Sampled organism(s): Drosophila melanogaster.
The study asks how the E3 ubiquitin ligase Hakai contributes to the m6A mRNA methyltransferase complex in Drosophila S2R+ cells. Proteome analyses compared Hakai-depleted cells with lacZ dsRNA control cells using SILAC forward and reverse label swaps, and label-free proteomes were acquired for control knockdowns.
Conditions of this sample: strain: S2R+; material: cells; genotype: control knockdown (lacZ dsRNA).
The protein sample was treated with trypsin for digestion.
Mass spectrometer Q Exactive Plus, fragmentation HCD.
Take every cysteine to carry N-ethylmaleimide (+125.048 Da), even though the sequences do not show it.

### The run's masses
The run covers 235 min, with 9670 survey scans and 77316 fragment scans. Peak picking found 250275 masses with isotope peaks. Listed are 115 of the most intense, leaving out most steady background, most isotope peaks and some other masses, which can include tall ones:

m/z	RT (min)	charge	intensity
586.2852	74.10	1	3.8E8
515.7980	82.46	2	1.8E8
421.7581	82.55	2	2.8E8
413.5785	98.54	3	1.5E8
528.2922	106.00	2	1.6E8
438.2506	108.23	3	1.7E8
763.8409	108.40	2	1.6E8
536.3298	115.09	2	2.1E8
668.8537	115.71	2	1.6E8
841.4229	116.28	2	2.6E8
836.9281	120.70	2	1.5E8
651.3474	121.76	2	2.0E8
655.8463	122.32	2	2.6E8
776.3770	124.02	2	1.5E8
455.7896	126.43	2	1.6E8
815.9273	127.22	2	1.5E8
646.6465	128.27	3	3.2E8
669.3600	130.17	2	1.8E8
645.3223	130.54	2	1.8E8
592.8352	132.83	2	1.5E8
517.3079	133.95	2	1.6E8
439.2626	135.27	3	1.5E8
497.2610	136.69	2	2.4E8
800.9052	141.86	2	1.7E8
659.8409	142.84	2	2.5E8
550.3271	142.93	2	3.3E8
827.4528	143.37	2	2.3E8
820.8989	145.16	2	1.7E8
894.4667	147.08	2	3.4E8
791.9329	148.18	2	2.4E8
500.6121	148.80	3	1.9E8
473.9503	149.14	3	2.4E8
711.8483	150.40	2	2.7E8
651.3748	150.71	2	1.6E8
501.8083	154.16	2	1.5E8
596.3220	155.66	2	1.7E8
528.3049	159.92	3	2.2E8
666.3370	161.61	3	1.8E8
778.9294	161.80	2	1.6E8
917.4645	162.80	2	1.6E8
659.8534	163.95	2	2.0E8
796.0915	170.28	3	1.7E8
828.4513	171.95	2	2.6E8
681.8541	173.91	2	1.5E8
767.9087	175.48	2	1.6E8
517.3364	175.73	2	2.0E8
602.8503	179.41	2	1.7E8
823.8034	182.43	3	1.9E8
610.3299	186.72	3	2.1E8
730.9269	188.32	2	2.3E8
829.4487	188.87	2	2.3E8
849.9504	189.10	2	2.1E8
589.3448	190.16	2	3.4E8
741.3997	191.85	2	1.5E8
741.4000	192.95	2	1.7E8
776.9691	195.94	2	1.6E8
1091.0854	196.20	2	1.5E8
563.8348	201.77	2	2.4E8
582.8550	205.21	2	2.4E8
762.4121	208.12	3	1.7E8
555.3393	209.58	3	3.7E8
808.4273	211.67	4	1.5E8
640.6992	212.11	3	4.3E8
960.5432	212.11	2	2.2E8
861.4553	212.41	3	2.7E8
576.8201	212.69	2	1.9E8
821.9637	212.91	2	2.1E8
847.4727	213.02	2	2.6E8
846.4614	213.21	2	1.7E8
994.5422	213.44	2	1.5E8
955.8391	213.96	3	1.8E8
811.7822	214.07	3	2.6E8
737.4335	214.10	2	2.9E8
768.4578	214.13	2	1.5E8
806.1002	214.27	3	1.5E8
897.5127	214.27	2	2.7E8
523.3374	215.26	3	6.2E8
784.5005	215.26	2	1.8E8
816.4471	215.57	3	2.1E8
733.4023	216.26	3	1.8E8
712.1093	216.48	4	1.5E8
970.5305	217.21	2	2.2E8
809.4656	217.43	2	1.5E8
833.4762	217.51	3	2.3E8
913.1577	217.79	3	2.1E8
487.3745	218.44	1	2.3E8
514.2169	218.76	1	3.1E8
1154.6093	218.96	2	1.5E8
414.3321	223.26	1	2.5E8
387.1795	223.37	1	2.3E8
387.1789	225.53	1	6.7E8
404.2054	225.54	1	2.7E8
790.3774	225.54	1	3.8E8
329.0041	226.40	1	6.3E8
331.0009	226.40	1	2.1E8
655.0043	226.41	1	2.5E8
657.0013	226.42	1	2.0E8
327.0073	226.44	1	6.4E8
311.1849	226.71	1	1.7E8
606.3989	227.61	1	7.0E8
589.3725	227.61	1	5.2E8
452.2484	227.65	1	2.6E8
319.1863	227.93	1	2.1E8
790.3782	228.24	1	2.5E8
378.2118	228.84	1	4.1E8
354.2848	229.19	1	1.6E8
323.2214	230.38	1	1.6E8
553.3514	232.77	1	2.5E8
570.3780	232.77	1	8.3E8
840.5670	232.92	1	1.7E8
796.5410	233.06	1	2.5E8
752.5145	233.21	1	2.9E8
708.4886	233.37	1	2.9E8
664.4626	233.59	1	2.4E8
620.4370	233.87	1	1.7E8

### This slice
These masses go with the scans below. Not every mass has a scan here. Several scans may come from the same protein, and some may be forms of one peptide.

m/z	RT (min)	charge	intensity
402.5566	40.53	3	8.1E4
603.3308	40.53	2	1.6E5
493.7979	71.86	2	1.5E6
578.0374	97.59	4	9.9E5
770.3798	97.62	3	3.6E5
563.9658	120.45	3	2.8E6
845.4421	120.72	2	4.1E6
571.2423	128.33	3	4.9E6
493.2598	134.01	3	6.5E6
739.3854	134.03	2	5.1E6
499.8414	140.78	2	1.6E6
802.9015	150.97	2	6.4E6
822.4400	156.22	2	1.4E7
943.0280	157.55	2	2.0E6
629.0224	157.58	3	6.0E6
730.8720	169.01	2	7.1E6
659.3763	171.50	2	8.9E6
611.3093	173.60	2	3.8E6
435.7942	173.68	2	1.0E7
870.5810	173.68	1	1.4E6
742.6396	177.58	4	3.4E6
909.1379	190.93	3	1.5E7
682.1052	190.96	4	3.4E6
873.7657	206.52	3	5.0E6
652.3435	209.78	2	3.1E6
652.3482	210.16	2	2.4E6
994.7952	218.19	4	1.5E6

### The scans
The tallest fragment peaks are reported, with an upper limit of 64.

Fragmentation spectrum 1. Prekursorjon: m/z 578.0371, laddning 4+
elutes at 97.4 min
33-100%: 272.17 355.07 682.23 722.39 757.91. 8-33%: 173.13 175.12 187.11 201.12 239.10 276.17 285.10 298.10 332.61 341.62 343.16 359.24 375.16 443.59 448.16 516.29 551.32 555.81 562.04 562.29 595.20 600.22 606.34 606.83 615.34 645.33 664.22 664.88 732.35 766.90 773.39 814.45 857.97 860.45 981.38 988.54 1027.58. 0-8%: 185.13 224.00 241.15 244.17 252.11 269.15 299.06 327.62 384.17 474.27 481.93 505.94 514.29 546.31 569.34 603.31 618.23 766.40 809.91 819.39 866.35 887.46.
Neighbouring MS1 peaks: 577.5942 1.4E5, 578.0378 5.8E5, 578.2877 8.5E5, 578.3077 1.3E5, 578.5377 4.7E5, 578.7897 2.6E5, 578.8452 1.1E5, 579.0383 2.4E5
Fragment ions: 175.12 y1+ +R | 359.24 y3+ +IA | 474.27 y4+ +D | 603.31 y5+ +E | 732.35 y6+ +E | 860.45 y7+ +K | 988.54 y8+ +K | 551.32 y9++ +I | 615.34 y10++ +Q | 664.88 y11++ +V | 443.59 y11+++ | 722.39 y12++ +D | 481.93 y12+++ | 757.91 y13++ +A | 814.45 y14++ +L | 857.97 y15++ +S | 285.10 b2+ +HM(ox) | 448.16 b3+ +Y | 595.20 b4+ +M(ox) | 298.10 b4++ | 682.23 b5+ +S | 341.62 b5++ | 866.35 b7+ +LA | 981.38 b8+ +D | 606.34 y10-H2O++ | 606.83 y10-NH3++ | 384.17 b3-CH4SO+ | 618.23 b5-CH4SO+ | 664.22 b5-H2O+ | 332.61 b5-H2O++ | 562.04 parent-CH4SO++++ | 173.13 internal SL-CO | 185.13 internal LA | 201.12 internal SL | 343.16 internal DVQ | 562.29 parent-CH4SO++++ 13C
Candidates:
  HM(ox)YM(ox)SLADVQIKKEEDIAR (99%)
From: AT25231p (Strip, Q8IRD5)

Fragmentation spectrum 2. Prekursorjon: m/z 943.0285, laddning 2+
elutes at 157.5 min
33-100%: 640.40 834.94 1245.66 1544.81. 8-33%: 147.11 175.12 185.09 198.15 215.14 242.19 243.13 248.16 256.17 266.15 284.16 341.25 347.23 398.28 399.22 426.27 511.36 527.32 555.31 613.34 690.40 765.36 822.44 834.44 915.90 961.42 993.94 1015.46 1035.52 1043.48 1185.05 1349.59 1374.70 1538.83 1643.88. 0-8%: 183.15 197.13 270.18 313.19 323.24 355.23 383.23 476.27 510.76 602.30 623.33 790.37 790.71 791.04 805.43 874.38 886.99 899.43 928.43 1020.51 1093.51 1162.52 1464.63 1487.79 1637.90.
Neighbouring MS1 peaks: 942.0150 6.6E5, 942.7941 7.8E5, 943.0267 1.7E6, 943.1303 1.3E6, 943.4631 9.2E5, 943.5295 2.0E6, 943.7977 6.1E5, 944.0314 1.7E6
Fragment ions: 147.11 y1+ +K | 248.16 y2+ +T | 347.23 y3+ +V | 476.27 y4+ +E | 690.40 y6+ +TL | 805.43 y7+ +D | 1035.52 y9+ +TE | 1245.66 y11+ +PI | 623.33 y11++ | 1374.70 y12+ +E | 1487.79 y13+ +L | 1544.81 y14+ +G | 1643.88 y15+ +V | 822.44 y15++ | 242.19 b2+ +LK | 341.25 b3+ +V | 398.28 b4+ +G | 511.36 b5+ +L | 640.40 b6+ +E | 1538.83 b14+ | 1637.90 b15+ +V | 323.24 b3-H2O+ | 197.13 internal IT-H2O | 215.14 internal IT | 243.13 internal LE | 270.18 internal VGL | 399.22 internal VGLE
Candidates:
  LKVGLEPITEDTLEVTK (99%)
From: AT25231p (Strip, Q8IRD5)

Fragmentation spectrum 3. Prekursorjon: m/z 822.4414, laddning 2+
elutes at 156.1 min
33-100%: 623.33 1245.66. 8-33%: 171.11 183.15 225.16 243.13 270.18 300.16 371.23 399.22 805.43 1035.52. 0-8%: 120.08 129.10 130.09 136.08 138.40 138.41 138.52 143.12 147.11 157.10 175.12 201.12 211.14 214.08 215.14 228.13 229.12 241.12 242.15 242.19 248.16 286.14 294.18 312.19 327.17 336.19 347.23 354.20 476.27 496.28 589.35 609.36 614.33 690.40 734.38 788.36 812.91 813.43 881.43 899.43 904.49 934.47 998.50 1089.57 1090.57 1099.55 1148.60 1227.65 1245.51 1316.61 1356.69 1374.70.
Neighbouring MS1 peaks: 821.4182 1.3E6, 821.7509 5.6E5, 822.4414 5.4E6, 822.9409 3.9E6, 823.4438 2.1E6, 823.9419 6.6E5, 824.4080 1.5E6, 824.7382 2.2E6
Relative to scan 2, this peptide measures about 241.17 Da lighter. Recurring here: that scan's y3+, y4+, y6+, y7+, y9+, y11+, y11++ and y12+. Moved by the same mass: scan 2's b4+ to 157.10 (b2+ here), b5+ to 270.18 (b3+ here), b6+ to 399.22 (b4+ here).
Fragment ions: 147.11 y1+ +K | 248.16 y2+ +T | 347.23 y3+ +V | 476.27 y4+ +E | 589.35 y5+ +L | 690.40 y6+ +T | 805.43 y7+ +D | 934.47 y8+ +E | 1035.52 y9+ +T | 1148.60 y10+ +I | 1245.66 y11+ +P | 623.33 y11++ | 1374.70 y12+ +E | 157.10 b2+ +VG | 270.18 b3+ +L | 399.22 b4+ +E | 496.28 b5+ +P | 609.36 b6+ +I | 130.09 y1-NH3+ | 1227.65 y11-H2O+ | 614.33 y11-H2O++ | 1356.69 y12-H2O+ | 129.10 a2+ | 242.19 a3+ | 371.23 a4+ | 813.43 parent-H2O++ | 143.12 internal GL-CO | 171.11 internal GL | 183.15 internal PI-CO | 201.12 internal VT | 211.14 internal PI | 215.14 internal IT | 229.12 internal EV | 243.13 internal LE | 294.18 internal PIT-H2O | 300.16 internal GLE | 312.19 internal PIT
Candidates:
  VGLEPITEDTLEVTK (99%)
From: AT25231p (Strip, Q8IRD5)

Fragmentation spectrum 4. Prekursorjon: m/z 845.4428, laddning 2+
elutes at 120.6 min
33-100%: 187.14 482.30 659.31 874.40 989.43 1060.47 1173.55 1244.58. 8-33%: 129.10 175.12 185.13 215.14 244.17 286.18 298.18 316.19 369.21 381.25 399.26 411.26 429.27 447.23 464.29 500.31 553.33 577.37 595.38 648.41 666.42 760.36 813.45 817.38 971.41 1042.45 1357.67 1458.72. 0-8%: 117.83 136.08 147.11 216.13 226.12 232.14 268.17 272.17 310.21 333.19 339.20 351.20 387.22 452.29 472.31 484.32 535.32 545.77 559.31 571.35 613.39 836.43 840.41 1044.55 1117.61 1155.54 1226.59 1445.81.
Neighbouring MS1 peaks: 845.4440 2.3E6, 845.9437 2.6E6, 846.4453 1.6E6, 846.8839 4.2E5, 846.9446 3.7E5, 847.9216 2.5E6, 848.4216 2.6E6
Fragment ions: 175.12 y1+ +R | 272.17 y2+ +P | 484.32 y4+ +VL | 1044.55 y9+ | 216.13 b2+ +SK | 813.45 parent-CH4SO++
Candidates:
  SKTESINIM(ox)ADVLPR (60%)
  KSTESINIM(ox)ADVLPR (5%)
From: AT25231p (Strip, Q8IRD5), if the peptide is right

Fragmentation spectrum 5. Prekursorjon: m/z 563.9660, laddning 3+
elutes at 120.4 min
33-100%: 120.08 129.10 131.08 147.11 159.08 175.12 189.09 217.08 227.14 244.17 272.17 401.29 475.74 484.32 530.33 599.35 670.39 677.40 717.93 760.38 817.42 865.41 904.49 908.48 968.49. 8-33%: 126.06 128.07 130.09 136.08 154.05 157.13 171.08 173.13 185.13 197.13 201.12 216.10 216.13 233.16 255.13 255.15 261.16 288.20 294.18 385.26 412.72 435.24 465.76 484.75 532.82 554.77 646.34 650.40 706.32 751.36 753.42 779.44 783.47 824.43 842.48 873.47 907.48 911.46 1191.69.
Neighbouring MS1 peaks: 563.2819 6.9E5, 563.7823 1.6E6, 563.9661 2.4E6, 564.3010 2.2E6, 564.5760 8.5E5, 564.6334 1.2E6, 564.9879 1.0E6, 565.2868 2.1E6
Fragment ions: 175.12 y1+ +R | 272.17 y2+ +P | 385.26 y3+ +L | 484.32 y4+ +V | 599.35 y5+ +D | 670.39 y6+ +A | 817.42 y7+ +M(ox) | 465.76 y8++ +I | 216.13 b2+ +SK | 646.34 b6+ | 760.38 b7+ +N | 873.47 b8+ +I | 255.15 y2-NH3+ | 753.42 y7-CH4SO+
Candidates:
  SKTESINIM(ox)ADVLPR (99%)
From: AT25231p (Strip, Q8IRD5)

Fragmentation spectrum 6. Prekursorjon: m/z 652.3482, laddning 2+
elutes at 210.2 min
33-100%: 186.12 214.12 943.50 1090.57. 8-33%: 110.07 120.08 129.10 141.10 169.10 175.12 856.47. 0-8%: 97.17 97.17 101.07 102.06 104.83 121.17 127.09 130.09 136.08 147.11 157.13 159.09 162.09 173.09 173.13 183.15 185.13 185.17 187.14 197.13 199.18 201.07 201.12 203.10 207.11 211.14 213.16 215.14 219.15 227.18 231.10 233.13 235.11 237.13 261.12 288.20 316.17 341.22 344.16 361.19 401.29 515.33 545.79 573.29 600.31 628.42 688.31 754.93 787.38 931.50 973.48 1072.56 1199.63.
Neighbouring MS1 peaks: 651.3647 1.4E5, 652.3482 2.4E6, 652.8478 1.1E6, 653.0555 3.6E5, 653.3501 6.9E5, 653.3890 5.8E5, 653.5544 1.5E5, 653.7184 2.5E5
Fragment ions: 175.12 y1+ +R | 288.20 y2+ +L | 401.29 y3+ +L | 515.33 y4+ +N | 628.42 y5+ +I | 856.47 y6+ +C | 943.50 y7+ +S | 1090.57 y8+ +F | 545.79 y8++ | 214.12 b2+ +NV | 361.19 b3+ +F | 1072.56 y8-H2O+ | 344.16 b3-NH3+ | 186.12 a2+ | 199.18 internal LL-CO | 207.11 internal FS-CO | 227.18 internal LL | 235.11 internal FS | 341.22 internal INL | 120.08 immonium F
Candidates:
  NVFSCINLLR (99%)
From: AT25231p (Strip, Q8IRD5)

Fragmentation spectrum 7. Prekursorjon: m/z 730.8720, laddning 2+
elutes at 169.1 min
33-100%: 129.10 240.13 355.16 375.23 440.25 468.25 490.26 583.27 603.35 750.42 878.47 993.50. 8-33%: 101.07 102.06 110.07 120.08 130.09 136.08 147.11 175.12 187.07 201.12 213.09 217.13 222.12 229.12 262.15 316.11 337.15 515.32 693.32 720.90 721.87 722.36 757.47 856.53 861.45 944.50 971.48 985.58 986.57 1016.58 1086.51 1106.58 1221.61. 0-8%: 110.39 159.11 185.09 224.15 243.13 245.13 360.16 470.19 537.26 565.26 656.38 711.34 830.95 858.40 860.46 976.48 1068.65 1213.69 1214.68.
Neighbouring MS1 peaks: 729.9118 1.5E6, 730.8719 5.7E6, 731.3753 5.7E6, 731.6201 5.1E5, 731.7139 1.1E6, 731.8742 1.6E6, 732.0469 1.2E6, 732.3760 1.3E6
Fragment ions: 175.12 y1+ +R | 262.15 y2+ +S | 375.23 y3+ +I | 490.26 y4+ +D | 603.35 y5+ +L | 750.42 y6+ +F | 878.47 y7+ +Q | 993.50 y8+ +D | 1106.58 y9+ +I | 1221.61 y10+ +D | 240.13 b2+ +(pyro)-QK | 355.16 b3+ +D | 468.25 b4+ +I | 583.27 b5+ +D | 711.34 b6+ +Q | 858.40 b7+ +F | 971.48 b8+ +L | 1086.51 b9+ +D | 245.13 y2-NH3+ | 860.46 y7-H2O+ | 861.45 y7-NH3+ | 976.48 y8-NH3+ | 222.12 b2-H2O+ | 337.15 b3-H2O+ | 565.26 b5-H2O+ | 693.32 b6-H2O+ | 440.25 a4+ | 721.87 parent-H2O++ | 722.36 parent-NH3++ | 201.12 internal IS | 229.12 internal DI | 101.07 immonium Q | 120.08 immonium F
Candidates:
  (pyro)-QKDIDQFLDISR (99%)
From: AT25231p (Strip, Q8IRD5)

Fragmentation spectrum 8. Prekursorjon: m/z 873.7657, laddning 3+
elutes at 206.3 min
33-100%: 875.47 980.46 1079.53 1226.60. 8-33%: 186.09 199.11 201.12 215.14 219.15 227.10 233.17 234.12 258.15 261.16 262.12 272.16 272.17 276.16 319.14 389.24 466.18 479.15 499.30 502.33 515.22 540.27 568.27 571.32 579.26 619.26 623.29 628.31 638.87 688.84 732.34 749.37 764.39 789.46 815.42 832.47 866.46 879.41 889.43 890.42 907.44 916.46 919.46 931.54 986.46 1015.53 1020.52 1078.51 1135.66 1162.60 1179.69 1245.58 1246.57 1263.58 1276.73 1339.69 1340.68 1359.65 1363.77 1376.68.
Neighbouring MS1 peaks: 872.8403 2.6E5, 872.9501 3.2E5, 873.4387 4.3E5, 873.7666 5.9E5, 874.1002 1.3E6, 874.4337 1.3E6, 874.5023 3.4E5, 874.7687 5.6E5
Fragment ions: no assignments
Candidates: no confident match

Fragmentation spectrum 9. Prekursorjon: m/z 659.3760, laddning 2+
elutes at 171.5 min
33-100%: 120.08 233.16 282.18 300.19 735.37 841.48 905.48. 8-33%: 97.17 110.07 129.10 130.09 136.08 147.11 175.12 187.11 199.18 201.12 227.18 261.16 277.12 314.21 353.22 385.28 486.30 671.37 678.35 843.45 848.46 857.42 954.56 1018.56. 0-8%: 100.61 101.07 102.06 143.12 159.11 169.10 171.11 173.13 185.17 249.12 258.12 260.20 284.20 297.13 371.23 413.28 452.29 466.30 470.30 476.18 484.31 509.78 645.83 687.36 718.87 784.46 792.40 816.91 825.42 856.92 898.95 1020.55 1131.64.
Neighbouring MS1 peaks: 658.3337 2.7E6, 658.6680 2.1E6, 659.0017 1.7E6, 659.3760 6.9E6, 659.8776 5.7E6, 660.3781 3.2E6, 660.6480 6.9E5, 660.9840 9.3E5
Fragment ions: 147.11 y1+ +K | 260.20 y2+ +L | 678.35 y6+ | 735.37 y7+ +G | 848.46 y8+ +L | 905.48 y9+ +G | 1018.56 y10+ +L | 509.78 y10++ | 1131.64 y11+ +L | 187.11 b2+ +VS | 300.19 b3+ +L | 413.28 b4+ +L | 470.30 b5+ +G | 129.10 y1-H2O+ | 130.09 y1-NH3+ | 671.37 y7-CH4SO+ | 784.46 y8-CH4SO+ | 841.48 y9-CH4SO+ | 954.56 y10-CH4SO+ | 169.10 b2-H2O+ | 282.18 b3-H2O+ | 452.29 b5-H2O+ | 159.11 a2+ | 385.28 a4+ | 143.12 internal LG-CO | 171.11 internal LG | 173.13 internal SL-CO | 199.18 internal LL-CO | 201.12 internal SL | 227.18 internal LL | 284.20 internal LLG | 314.21 internal SLL | 371.23 internal SLLG
Candidates:
  VSLLGLGGM(ox)DVLK (99%)
From: AT25231p (Strip, Q8IRD5)

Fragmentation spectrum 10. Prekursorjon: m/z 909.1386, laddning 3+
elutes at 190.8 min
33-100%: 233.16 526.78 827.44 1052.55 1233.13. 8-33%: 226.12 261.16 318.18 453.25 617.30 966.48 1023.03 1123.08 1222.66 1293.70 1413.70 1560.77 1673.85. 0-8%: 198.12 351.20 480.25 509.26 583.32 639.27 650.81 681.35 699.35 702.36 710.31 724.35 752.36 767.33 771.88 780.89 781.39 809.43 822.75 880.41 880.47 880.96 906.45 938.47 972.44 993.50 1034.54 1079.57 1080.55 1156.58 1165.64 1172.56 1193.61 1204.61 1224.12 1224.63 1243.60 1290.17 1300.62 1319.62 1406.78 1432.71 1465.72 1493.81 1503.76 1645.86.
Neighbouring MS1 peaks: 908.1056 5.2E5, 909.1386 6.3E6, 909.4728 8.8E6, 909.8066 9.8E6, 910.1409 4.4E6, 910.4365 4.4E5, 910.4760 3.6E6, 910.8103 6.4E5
Fragment ions: 351.20 y3+ +GFK | 480.25 y4+ +E | 617.30 y5+ +H | 827.44 y7+ +PI | 1052.55 y9+ +PQ | 526.78 y9++ | 1165.64 y10+ +L | 583.32 y10++ | 1222.66 y11+ +G | 1293.70 y12+ +A | 1406.78 y13+ +L | 1493.81 y14+ +S | 1023.03 y19++ | 1079.57 y20++ +L | 1123.08 y21++ +S | 1204.61 y22++ +Y | 1233.13 y23++ +G | 261.16 b2+ +FI | 318.18 b3+ +G | 966.48 b9+ | 1319.62 b12+ +HES | 1432.71 b13+ +L | 1503.76 b14+ +A | 1560.77 b15+ +G | 780.89 b15++ | 1673.85 b16+ +L | 809.43 y7-H2O+ | 938.47 y8-NH3+ | 1034.54 y9-H2O+ | 1224.12 y23-H2O++ | 771.88 b15-H2O++ | 233.16 a2+ | 1645.86 a16+ | 198.12 internal PQ-CO | 226.12 internal PQ | 702.36 internal PQPIHE | 781.39 b15++ 13C | 1224.63 y23-H2O++ 13C
Candidates:
  FIGYSLIGDHESLAGLPQPIHEGFK (99%)
From: AT25231p (Strip, Q8IRD5)

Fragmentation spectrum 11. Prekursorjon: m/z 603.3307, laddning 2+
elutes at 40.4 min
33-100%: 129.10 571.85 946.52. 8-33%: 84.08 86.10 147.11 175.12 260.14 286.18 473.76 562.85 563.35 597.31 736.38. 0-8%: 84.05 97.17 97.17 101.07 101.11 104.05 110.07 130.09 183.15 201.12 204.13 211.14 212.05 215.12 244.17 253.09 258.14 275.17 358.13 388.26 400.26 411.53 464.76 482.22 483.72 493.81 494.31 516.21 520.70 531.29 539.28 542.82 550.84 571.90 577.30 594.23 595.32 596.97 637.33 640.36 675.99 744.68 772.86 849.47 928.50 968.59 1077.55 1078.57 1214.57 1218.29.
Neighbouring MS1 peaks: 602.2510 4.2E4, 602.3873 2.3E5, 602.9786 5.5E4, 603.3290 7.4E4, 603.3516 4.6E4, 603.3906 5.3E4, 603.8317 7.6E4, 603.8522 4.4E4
Fragment ions: 147.11 y1+ +K | 736.38 y7+ | 849.47 y8+ +L | 946.52 y9+ +P | 473.76 y9++ | 539.28 y10++ +M | 260.14 b2+ +KM | 129.10 y1-H2O+ | 130.09 y1-NH3+ | 928.50 y9-H2O+ | 464.76 y9-H2O++ | 101.11 a1+ | 286.18 internal LTA | 84.05 immonium Q-NH3 | 84.08 immonium K-NH3 | 86.10 immonium L/I | 101.07 immonium Q | 104.05 immonium M
Candidates:
  KMPLTATQSTK (90%)
From: AT25231p (Strip, Q8IRD5)

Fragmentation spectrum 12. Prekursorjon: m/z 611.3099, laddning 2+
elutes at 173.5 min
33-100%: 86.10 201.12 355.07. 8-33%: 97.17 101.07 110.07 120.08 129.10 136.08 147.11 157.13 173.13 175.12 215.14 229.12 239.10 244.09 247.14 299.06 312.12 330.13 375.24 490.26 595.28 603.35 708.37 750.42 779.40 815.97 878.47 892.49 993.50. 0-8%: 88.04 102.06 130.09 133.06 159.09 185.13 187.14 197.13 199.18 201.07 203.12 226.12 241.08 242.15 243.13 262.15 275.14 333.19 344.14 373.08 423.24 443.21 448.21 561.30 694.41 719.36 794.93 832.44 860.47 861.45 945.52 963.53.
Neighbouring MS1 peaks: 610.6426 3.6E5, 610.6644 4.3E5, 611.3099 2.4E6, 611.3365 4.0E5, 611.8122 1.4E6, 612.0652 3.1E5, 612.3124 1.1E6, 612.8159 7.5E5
Relative to scan 7, this peptide measures about 239.12 Da lighter. Recurring here: that scan's y1+, y2+, y3+, y4+, y5+, y6+, y7+ and y8+. Moved by the same mass: that scan's b4+ to 229.12 (b2+ here), b5+ to 344.14 (b3+ here).
Fragment ions: 175.12 y1+ +R | 262.15 y2+ +S | 375.24 y3+ +I | 490.26 y4+ +D | 603.35 y5+ +L | 750.42 y6+ +F | 878.47 y7+ +Q | 993.50 y8+ +D | 229.12 b2+ +DI | 344.14 b3+ +D | 860.47 y7-H2O+ | 861.45 y7-NH3+ | 88.04 a1+ | 201.12 a2+ | 244.09 internal DQ | 86.10 immonium L/I | 101.07 immonium Q | 120.08 immonium F
Candidates:
  DIDQFLDISR (99%)
From: AT25231p (Strip, Q8IRD5)

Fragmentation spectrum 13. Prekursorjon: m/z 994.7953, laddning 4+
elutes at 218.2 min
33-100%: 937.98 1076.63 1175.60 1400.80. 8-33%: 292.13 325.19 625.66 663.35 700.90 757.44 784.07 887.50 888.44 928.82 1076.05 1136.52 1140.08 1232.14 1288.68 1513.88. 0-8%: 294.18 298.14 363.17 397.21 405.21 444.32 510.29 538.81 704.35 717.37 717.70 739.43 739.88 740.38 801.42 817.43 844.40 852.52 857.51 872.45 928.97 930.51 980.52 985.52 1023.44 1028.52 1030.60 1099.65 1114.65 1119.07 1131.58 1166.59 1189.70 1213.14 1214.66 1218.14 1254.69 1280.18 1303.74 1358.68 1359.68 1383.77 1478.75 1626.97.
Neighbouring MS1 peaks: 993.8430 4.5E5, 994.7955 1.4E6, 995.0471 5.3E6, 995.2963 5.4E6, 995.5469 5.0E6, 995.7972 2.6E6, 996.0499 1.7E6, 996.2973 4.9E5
Fragment ions: 444.32 y4+ | 1076.63 y9+ | 538.81 y9++ | 1189.70 y10+ +L | 1303.74 y11+ +N | 1400.80 y12+ +P | 700.90 y12++ | 1513.88 y13+ +L | 757.44 y13++ | 1626.97 y14+ +I | 325.19 b3+ +NPI | 1023.44 b9+ | 1136.52 b10+ +I | 1478.75 b13+ +KLT | 739.88 b13++ | 888.44 b16++ +PAE | 937.98 b17++ +V | 625.66 b17+++ | 663.35 b18+++ +L | 1076.05 b19++ +Y | 717.70 b19+++ | 1140.08 b20++ +Q | 1175.60 b21++ +A | 784.07 b21+++ | 1232.14 b22++ +I | 1288.68 b23++ +L | 1383.77 y12-NH3+ | 1359.68 b12-H2O+ | 928.97 b17-H2O++ | 985.52 b18-H2O++ | 1131.58 b20-NH3++ | 1166.59 b21-H2O++ | 1280.18 b23-NH3++ | 292.13 internal YQ | 298.14 internal PAE | 363.17 internal YQA | 397.21 internal PAEV | 405.21 internal LYQ | 510.29 internal PAEVL | 704.35 internal PQYMIA | 740.38 b13++ 13C
Candidates:
  NPISTHEDEIKLTPAEVLYQAILPNLPQYMIALLK (90%)
From: AT25231p (Strip, Q8IRD5)

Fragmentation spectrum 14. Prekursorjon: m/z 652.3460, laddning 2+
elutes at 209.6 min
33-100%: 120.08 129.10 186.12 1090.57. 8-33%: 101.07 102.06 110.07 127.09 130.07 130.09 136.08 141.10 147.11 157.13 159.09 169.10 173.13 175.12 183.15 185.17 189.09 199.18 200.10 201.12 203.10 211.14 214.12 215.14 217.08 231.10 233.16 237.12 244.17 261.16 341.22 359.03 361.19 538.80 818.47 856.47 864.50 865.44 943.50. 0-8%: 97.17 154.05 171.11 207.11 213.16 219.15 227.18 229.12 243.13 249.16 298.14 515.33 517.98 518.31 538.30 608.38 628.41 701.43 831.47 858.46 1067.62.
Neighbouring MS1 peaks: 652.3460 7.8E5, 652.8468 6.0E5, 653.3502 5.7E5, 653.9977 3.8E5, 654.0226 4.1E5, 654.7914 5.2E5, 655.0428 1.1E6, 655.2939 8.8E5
Same precursor as scan 6. The peaks in common include that scan's b2+, b3+, y1+, y4+, y5+, y6+, y7+ and y8+.
Fragment ions: 175.12 y1+ +R | 515.33 y4+ +NLL | 628.41 y5+ +I | 856.47 y6+ +C | 943.50 y7+ +S | 1090.57 y8+ +F | 214.12 b2+ +NV | 361.19 b3+ +F | 186.12 a2+ | 341.22 internal INL | 120.08 immonium F
Candidates:
  NVFSCINLLR (99%)
From: AT25231p (Strip, Q8IRD5)

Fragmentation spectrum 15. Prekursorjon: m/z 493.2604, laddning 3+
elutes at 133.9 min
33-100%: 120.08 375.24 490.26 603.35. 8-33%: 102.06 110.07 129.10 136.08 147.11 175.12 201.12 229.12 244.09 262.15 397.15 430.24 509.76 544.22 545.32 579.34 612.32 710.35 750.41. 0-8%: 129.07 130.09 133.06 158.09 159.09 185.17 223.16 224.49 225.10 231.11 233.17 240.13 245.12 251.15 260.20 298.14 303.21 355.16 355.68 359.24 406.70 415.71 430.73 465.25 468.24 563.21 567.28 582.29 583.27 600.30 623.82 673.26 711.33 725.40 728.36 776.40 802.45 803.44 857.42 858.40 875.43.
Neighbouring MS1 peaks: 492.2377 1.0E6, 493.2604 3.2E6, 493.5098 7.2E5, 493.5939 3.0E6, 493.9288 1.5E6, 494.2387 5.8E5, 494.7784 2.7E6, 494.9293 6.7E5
Compared with scan 7, the neutral mass is about 17.03 Da heavier. Shared peaks include scan 7's y1+, y2+, y3+, y4+, y5+ and y6+. Shifted by that mass: that scan's b5+ to 600.30, b6+ to 728.36, b7+ to 875.43.
Fragment ions: 175.12 y1+ +R | 262.15 y2+ +S | 375.24 y3+ +I | 490.26 y4+ +D | 603.35 y5+ +L | 750.41 y6+ +F | 600.30 b5+ | 728.36 b6+ +Q | 875.43 b7+ +F | 158.09 y1-NH3+ | 245.12 y2-NH3+ | 430.73 y7-H2O++ | 240.13 b2-NH3+ | 355.16 b3-NH3+ | 468.24 b4-NH3+ | 582.29 b5-H2O+ | 583.27 b5-NH3+ | 710.35 b6-H2O+ | 711.33 b6-NH3+ | 355.68 b6-H2O++ | 857.42 b7-H2O+ | 858.40 b7-NH3+ | 201.12 internal IS | 229.12 internal DI | 244.09 internal DQ | 120.08 immonium F
Candidates:
  QKDIDQFLDISR (99%)
From: AT25231p (Strip, Q8IRD5)
Likely also present: HIVDFLLDSQSHPGLHR, 4+, precursor 493.51. Ions: 251.15 b2+ | 465.25 b4+ | 579.34 y5+ | 612.32 b5+ | 725.40 b6+

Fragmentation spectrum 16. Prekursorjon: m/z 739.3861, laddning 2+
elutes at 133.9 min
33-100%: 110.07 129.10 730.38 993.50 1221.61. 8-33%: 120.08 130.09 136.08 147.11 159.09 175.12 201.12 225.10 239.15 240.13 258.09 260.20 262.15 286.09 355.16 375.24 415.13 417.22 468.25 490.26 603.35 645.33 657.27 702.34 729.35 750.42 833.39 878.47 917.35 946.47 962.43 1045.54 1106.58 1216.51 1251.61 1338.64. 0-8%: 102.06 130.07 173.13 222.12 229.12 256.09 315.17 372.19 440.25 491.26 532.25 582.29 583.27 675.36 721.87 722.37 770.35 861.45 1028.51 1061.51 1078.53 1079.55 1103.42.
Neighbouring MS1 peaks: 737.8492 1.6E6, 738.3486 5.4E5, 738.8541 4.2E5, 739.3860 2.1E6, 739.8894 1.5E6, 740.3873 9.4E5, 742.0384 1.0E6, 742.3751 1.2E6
Same neutral mass as scan 15, at another charge and at about the same time. Recurring here: that scan's y1+, y2+, y3+, y4+, y5+ and y6+.
Fragment ions: 175.12 y1+ +R | 262.15 y2+ +S | 375.24 y3+ +I | 490.26 y4+ +D | 603.35 y5+ +L | 750.42 y6+ +F | 878.47 y7+ +Q | 993.50 y8+ +D | 1106.58 y9+ +I | 1221.61 y10+ +D | 675.36 y11++ +K | 372.19 b3+ +QKD | 861.45 y7-NH3+ | 239.15 b2-H2O+ | 240.13 b2-NH3+ | 355.16 b3-NH3+ | 468.25 b4-NH3+ | 582.29 b5-H2O+ | 583.27 b5-NH3+ | 730.38 parent-H2O++ | 173.13 internal IS-CO | 201.12 internal IS | 229.12 internal DI | 120.08 immonium F
Candidates:
  QKDIDQFLDISR (99%)
From: AT25231p (Strip, Q8IRD5)

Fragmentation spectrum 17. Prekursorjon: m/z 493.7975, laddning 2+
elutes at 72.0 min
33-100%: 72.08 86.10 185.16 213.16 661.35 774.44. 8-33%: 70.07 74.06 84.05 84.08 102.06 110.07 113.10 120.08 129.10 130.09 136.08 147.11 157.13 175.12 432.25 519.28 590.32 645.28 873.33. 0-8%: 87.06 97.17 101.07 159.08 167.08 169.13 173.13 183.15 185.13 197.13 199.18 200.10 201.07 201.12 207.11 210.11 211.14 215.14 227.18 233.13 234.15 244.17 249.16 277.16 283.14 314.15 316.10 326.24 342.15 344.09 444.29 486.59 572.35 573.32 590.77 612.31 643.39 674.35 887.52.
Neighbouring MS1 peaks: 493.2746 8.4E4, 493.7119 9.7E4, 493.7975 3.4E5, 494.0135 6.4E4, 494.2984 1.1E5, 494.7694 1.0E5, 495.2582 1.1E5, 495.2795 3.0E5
Fragment ions: 147.11 y1+ +K | 234.15 y2+ +S | 432.25 y4+ +PT | 519.28 y5+ +S | 590.32 y6+ +A | 661.35 y7+ +A | 774.44 y8+ +L | 887.52 y9+ +L | 213.16 b2+ +VL | 326.24 b3+ +L | 129.10 y1-H2O+ | 130.09 y1-NH3+ | 185.16 a2+ | 157.13 internal LA-CO | 159.08 internal AS | 185.13 internal LA | 199.18 internal LL-CO | 227.18 internal LL | 70.07 immonium P | 72.08 immonium V | 74.06 immonium T | 84.08 immonium K-NH3 | 86.10 immonium L/I
Candidates:
  VLLAASPTSK (99%)
From: AT25231p (Strip, Q8IRD5)

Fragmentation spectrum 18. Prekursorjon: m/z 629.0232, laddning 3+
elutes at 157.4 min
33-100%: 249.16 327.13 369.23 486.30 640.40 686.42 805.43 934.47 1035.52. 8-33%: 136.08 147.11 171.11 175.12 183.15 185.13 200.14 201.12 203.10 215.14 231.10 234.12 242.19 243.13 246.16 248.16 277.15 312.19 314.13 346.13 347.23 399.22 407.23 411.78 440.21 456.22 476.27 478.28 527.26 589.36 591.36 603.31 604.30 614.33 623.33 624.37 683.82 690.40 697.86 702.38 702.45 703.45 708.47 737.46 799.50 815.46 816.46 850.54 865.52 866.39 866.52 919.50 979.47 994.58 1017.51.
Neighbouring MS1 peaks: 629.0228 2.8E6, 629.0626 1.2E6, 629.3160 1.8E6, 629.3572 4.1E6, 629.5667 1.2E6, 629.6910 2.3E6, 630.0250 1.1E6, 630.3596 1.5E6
Same neutral mass as scan 2, at another charge and at about the same time. Recurring here: scan 2's y1+, y2+, y3+, y4+, y6+, y7+, y9+ and y11++.
Fragment ions: 147.11 y1+ +K | 248.16 y2+ +T | 347.23 y3+ +V | 476.27 y4+ +E | 589.36 y5+ +L | 690.40 y6+ +T | 805.43 y7+ +D | 934.47 y8+ +E | 1035.52 y9+ +T | 623.33 y11++ +PI | 242.19 b2+ +LK | 640.40 b6+ | 737.46 b7+ +P | 369.23 b7++ | 850.54 b8+ +I | 1017.51 y9-H2O+ | 614.33 y11-H2O++ | 312.19 b6-NH3++ | 346.13 internal TED | 399.22 internal VGLE
Candidates:
  LKVGLEPITEDTLEVTK (99%)
From: AT25231p (Strip, Q8IRD5)

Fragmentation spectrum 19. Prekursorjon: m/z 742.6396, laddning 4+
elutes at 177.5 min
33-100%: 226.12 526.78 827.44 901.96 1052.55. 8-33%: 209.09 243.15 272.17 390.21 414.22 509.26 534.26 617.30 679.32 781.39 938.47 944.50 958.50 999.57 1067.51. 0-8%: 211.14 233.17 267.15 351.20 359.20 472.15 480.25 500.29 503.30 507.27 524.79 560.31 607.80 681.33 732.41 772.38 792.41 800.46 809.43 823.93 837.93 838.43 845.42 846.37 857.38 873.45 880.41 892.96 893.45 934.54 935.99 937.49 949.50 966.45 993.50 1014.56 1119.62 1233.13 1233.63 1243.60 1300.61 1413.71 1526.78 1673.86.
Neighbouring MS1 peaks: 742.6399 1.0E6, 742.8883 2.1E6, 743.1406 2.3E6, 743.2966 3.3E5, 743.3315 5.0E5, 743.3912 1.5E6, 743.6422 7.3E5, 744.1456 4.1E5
Relative to scan 10, the neutral mass is about 242.14 Da heavier. Shared peaks include scan 10's y3+, y4+, y5+, y7+, y9+, y9++ and y23++. Shifted by that mass, divided by the ion's charge: that scan's b2+ to 503.30 (b4+ here), b15++ to 901.96 (b17++ here).
Fragment ions: 351.20 y3+ +GFK | 480.25 y4+ +E | 617.30 y5+ +H | 827.44 y7+ +PI | 414.22 y7++ | 1052.55 y9+ +PQ | 526.78 y9++ | 1233.13 y23++ | 243.15 b2+ +NK | 390.21 b3+ +F | 503.30 b4+ +I | 781.39 b14++ | 837.93 b15++ +L | 873.45 b16++ +A | 901.96 b17++ +G | 958.50 b18++ +L | 809.43 y7-H2O+ | 937.49 y8-H2O+ | 938.47 y8-NH3+ | 226.12 b2-NH3+ | 792.41 b7-H2O+ | 772.38 b14-H2O++ | 892.96 b17-H2O++ | 893.45 b17-NH3++ | 949.50 b18-H2O++ | 211.14 internal LP | 681.33 internal PIHEGF | 838.43 b15++ 13C | 1233.63 y23++ 13C
Candidates:
  NKFIGYSLIGDHESLAGLPQPIHEGFK (99%)
From: AT25231p (Strip, Q8IRD5)

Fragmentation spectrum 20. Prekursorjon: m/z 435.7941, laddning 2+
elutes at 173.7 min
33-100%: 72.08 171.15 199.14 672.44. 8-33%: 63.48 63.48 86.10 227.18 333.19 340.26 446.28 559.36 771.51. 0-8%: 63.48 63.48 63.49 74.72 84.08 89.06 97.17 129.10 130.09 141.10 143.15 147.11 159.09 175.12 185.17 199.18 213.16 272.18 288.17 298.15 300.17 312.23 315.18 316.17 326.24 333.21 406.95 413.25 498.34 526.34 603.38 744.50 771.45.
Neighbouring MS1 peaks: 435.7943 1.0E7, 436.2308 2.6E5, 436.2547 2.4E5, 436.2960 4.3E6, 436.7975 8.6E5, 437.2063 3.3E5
Fragment ions: 147.11 y1+ +K | 333.19 y2+ +W | 446.28 y3+ +L | 559.36 y4+ +L | 672.44 y5+ +L | 771.51 y6+ +V | 199.14 b2+ +VV | 312.23 b3+ +L | 129.10 y1-H2O+ | 130.09 y1-NH3+ | 315.18 y2-H2O+ | 316.17 y2-NH3+ | 171.15 a2+ | 185.17 internal VL-CO | 199.18 internal LL-CO | 213.16 internal VL | 227.18 internal LL | 272.18 internal LW-CO | 300.17 internal LW | 326.24 internal VLL | 340.26 internal LLL | 413.25 internal LLW | 526.34 internal LLLW | 72.08 immonium V | 84.08 immonium K-NH3 | 86.10 immonium L/I | 159.09 immonium W
Candidates:
  VVLLLWK (99%)
From: AT25231p (Strip, Q8IRD5)

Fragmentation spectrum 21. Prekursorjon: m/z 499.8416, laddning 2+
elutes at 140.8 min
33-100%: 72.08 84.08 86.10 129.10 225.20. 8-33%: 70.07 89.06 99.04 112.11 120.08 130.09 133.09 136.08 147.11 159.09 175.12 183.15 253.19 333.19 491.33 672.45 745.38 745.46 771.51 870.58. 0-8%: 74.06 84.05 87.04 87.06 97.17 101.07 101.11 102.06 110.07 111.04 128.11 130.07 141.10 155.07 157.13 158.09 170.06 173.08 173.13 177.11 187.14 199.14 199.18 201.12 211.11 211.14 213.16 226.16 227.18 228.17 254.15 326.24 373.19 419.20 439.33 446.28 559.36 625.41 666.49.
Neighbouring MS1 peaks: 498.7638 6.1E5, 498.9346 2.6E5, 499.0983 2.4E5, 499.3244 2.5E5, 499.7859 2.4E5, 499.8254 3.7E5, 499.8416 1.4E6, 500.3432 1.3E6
Relative to scan 20, the neutral mass is about 128.10 Da heavier. The peaks in common include scan 20's y1+, y2+, y3+, y4+, y5+ and y6+.
Fragment ions: 147.11 y1+ +K | 333.19 y2+ +W | 446.28 y3+ +L | 559.36 y4+ +L | 672.45 y5+ +L | 771.51 y6+ +V | 870.58 y7+ +V | 228.17 b2+ +KV | 666.49 b6+ | 129.10 y1-H2O+ | 130.09 y1-NH3+ | 211.14 b2-NH3+ | 101.11 a1+ | 491.33 parent-NH3++ | 326.24 internal VLL | 439.33 internal VLLL | 72.08 immonium V | 84.08 immonium K-NH3 | 86.10 immonium L/I | 159.09 immonium W
Candidates:
  KVVLLLWK (99%)
From: AT25231p (Strip, Q8IRD5)

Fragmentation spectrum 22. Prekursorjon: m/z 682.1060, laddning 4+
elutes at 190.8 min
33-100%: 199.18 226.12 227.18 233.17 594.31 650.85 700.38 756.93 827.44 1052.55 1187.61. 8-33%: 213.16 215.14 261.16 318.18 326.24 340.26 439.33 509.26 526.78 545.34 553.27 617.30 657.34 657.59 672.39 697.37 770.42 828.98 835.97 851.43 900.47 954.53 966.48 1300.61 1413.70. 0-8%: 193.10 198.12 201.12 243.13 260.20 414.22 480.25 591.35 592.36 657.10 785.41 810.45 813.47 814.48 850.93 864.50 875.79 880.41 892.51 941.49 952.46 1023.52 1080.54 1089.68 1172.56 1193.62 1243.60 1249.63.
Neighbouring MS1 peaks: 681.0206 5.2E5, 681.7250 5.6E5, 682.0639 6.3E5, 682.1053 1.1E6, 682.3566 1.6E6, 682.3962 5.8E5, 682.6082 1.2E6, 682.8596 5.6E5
Same neutral mass as scan 10, in a different charge state and at about the same time. Shared peaks include that scan's b2+, b3+, y4+, y5+, y7+, y9+ and y9++.
Fragment ions: 480.25 y4+ | 617.30 y5+ +H | 827.44 y7+ +PI | 414.22 y7++ | 1052.55 y9+ +PQ | 526.78 y9++ | 261.16 b2+ +FI | 318.18 b3+ +G | 233.17 a2+
Candidates:
  FIGYSLIGDHESLAGLPQPIHEGFK (90%)
From: AT25231p (Strip, Q8IRD5)

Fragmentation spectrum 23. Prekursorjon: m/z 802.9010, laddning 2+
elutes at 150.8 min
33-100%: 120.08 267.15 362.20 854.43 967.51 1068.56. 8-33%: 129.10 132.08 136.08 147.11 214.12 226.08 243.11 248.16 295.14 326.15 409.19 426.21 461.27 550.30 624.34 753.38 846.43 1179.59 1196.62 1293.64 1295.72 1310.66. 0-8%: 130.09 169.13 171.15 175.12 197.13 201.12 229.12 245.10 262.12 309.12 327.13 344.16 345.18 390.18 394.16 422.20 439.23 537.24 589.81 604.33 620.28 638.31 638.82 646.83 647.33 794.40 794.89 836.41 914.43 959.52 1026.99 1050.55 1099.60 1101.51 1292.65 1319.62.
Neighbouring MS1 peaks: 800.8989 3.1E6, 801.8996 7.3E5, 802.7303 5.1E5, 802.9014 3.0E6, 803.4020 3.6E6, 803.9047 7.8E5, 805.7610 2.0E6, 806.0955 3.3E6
Fragment ions: 147.11 y1+ +K | 248.16 y2+ +T | 362.20 y3+ +N | 461.27 y4+ +V | 624.34 y5+ +Y | 753.38 y6+ +E | 854.43 y7+ +T | 967.51 y8+ +I | 1068.56 y9+ +T | 1196.62 y10+ +Q | 1310.66 y11+ +N | 295.14 b2+ +FF | 409.19 b3+ +N | 537.24 b4+ +Q | 129.10 y1-H2O+ | 130.09 y1-NH3+ | 345.18 y3-NH3+ | 836.41 y7-H2O+ | 1050.55 y9-H2O+ | 1179.59 y10-NH3+ | 589.81 y10-H2O++ | 1292.65 y11-H2O+ | 1293.64 y11-NH3+ | 646.83 y11-H2O++ | 620.28 b5-H2O+ | 267.15 a2+ | 214.12 internal VN | 243.11 internal NQ | 262.12 internal FN | 326.15 internal NQT-H2O | 344.16 internal NQT | 390.18 internal FNQ | 394.16 internal TEY | 120.08 immonium F | 136.08 immonium Y | 647.33 y11-H2O++ 13C
Candidates:
  FFNQTITEYVNTK (99%)
From: AT25231p (Strip, Q8IRD5)

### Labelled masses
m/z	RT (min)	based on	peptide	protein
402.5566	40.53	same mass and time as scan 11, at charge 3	KMPLTATQSTK	Strip
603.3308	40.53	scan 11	KMPLTATQSTK	Strip
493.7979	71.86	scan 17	VLLAASPTSK	Strip
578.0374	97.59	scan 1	HM(ox)YM(ox)SLADVQIKKEEDIAR	Strip
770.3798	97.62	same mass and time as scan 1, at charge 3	HM(ox)YM(ox)SLADVQIKKEEDIAR	Strip
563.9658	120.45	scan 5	SKTESINIM(ox)ADVLPR	Strip
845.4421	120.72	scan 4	SKTESINIM(ox)ADVLPR (uncertain)	Strip, if the peptide is right
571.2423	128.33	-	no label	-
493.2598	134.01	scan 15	QKDIDQFLDISR	Strip
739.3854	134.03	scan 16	QKDIDQFLDISR	Strip
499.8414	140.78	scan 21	KVVLLLWK	Strip
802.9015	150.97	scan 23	FFNQTITEYVNTK	Strip
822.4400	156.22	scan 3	VGLEPITEDTLEVTK	Strip
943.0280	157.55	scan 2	LKVGLEPITEDTLEVTK	Strip
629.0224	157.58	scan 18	LKVGLEPITEDTLEVTK	Strip
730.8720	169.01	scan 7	(pyro)-QKDIDQFLDISR	Strip
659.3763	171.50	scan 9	VSLLGLGGM(ox)DVLK	Strip
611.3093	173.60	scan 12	DIDQFLDISR	Strip
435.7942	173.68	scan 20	VVLLLWK	Strip
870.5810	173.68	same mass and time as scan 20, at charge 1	VVLLLWK	Strip
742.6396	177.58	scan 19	NKFIGYSLIGDHESLAGLPQPIHEGFK	Strip
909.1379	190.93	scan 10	FIGYSLIGDHESLAGLPQPIHEGFK	Strip
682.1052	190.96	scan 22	FIGYSLIGDHESLAGLPQPIHEGFK	Strip
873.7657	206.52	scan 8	no label	-
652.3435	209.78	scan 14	NVFSCINLLR	Strip
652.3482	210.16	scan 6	NVFSCINLLR	Strip
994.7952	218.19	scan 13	NPISTHEDEIKLTPAEVLYQAILPNLPQYMIALLK	Strip

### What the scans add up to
- Scans 1, 2, 3, 5, 6, 7, 9, 10, 11, 12, 13, 14, 15, 16, 17, 18, 19, 20, 21, 22 and 23: 16 peptides of AT25231p (Strip, Q8IRD5). These scans cover residues 289-309, 317-333, 452-490, 495-584, 638-650 and 689-698 of its 927 residues. Scan 4 may belong here too.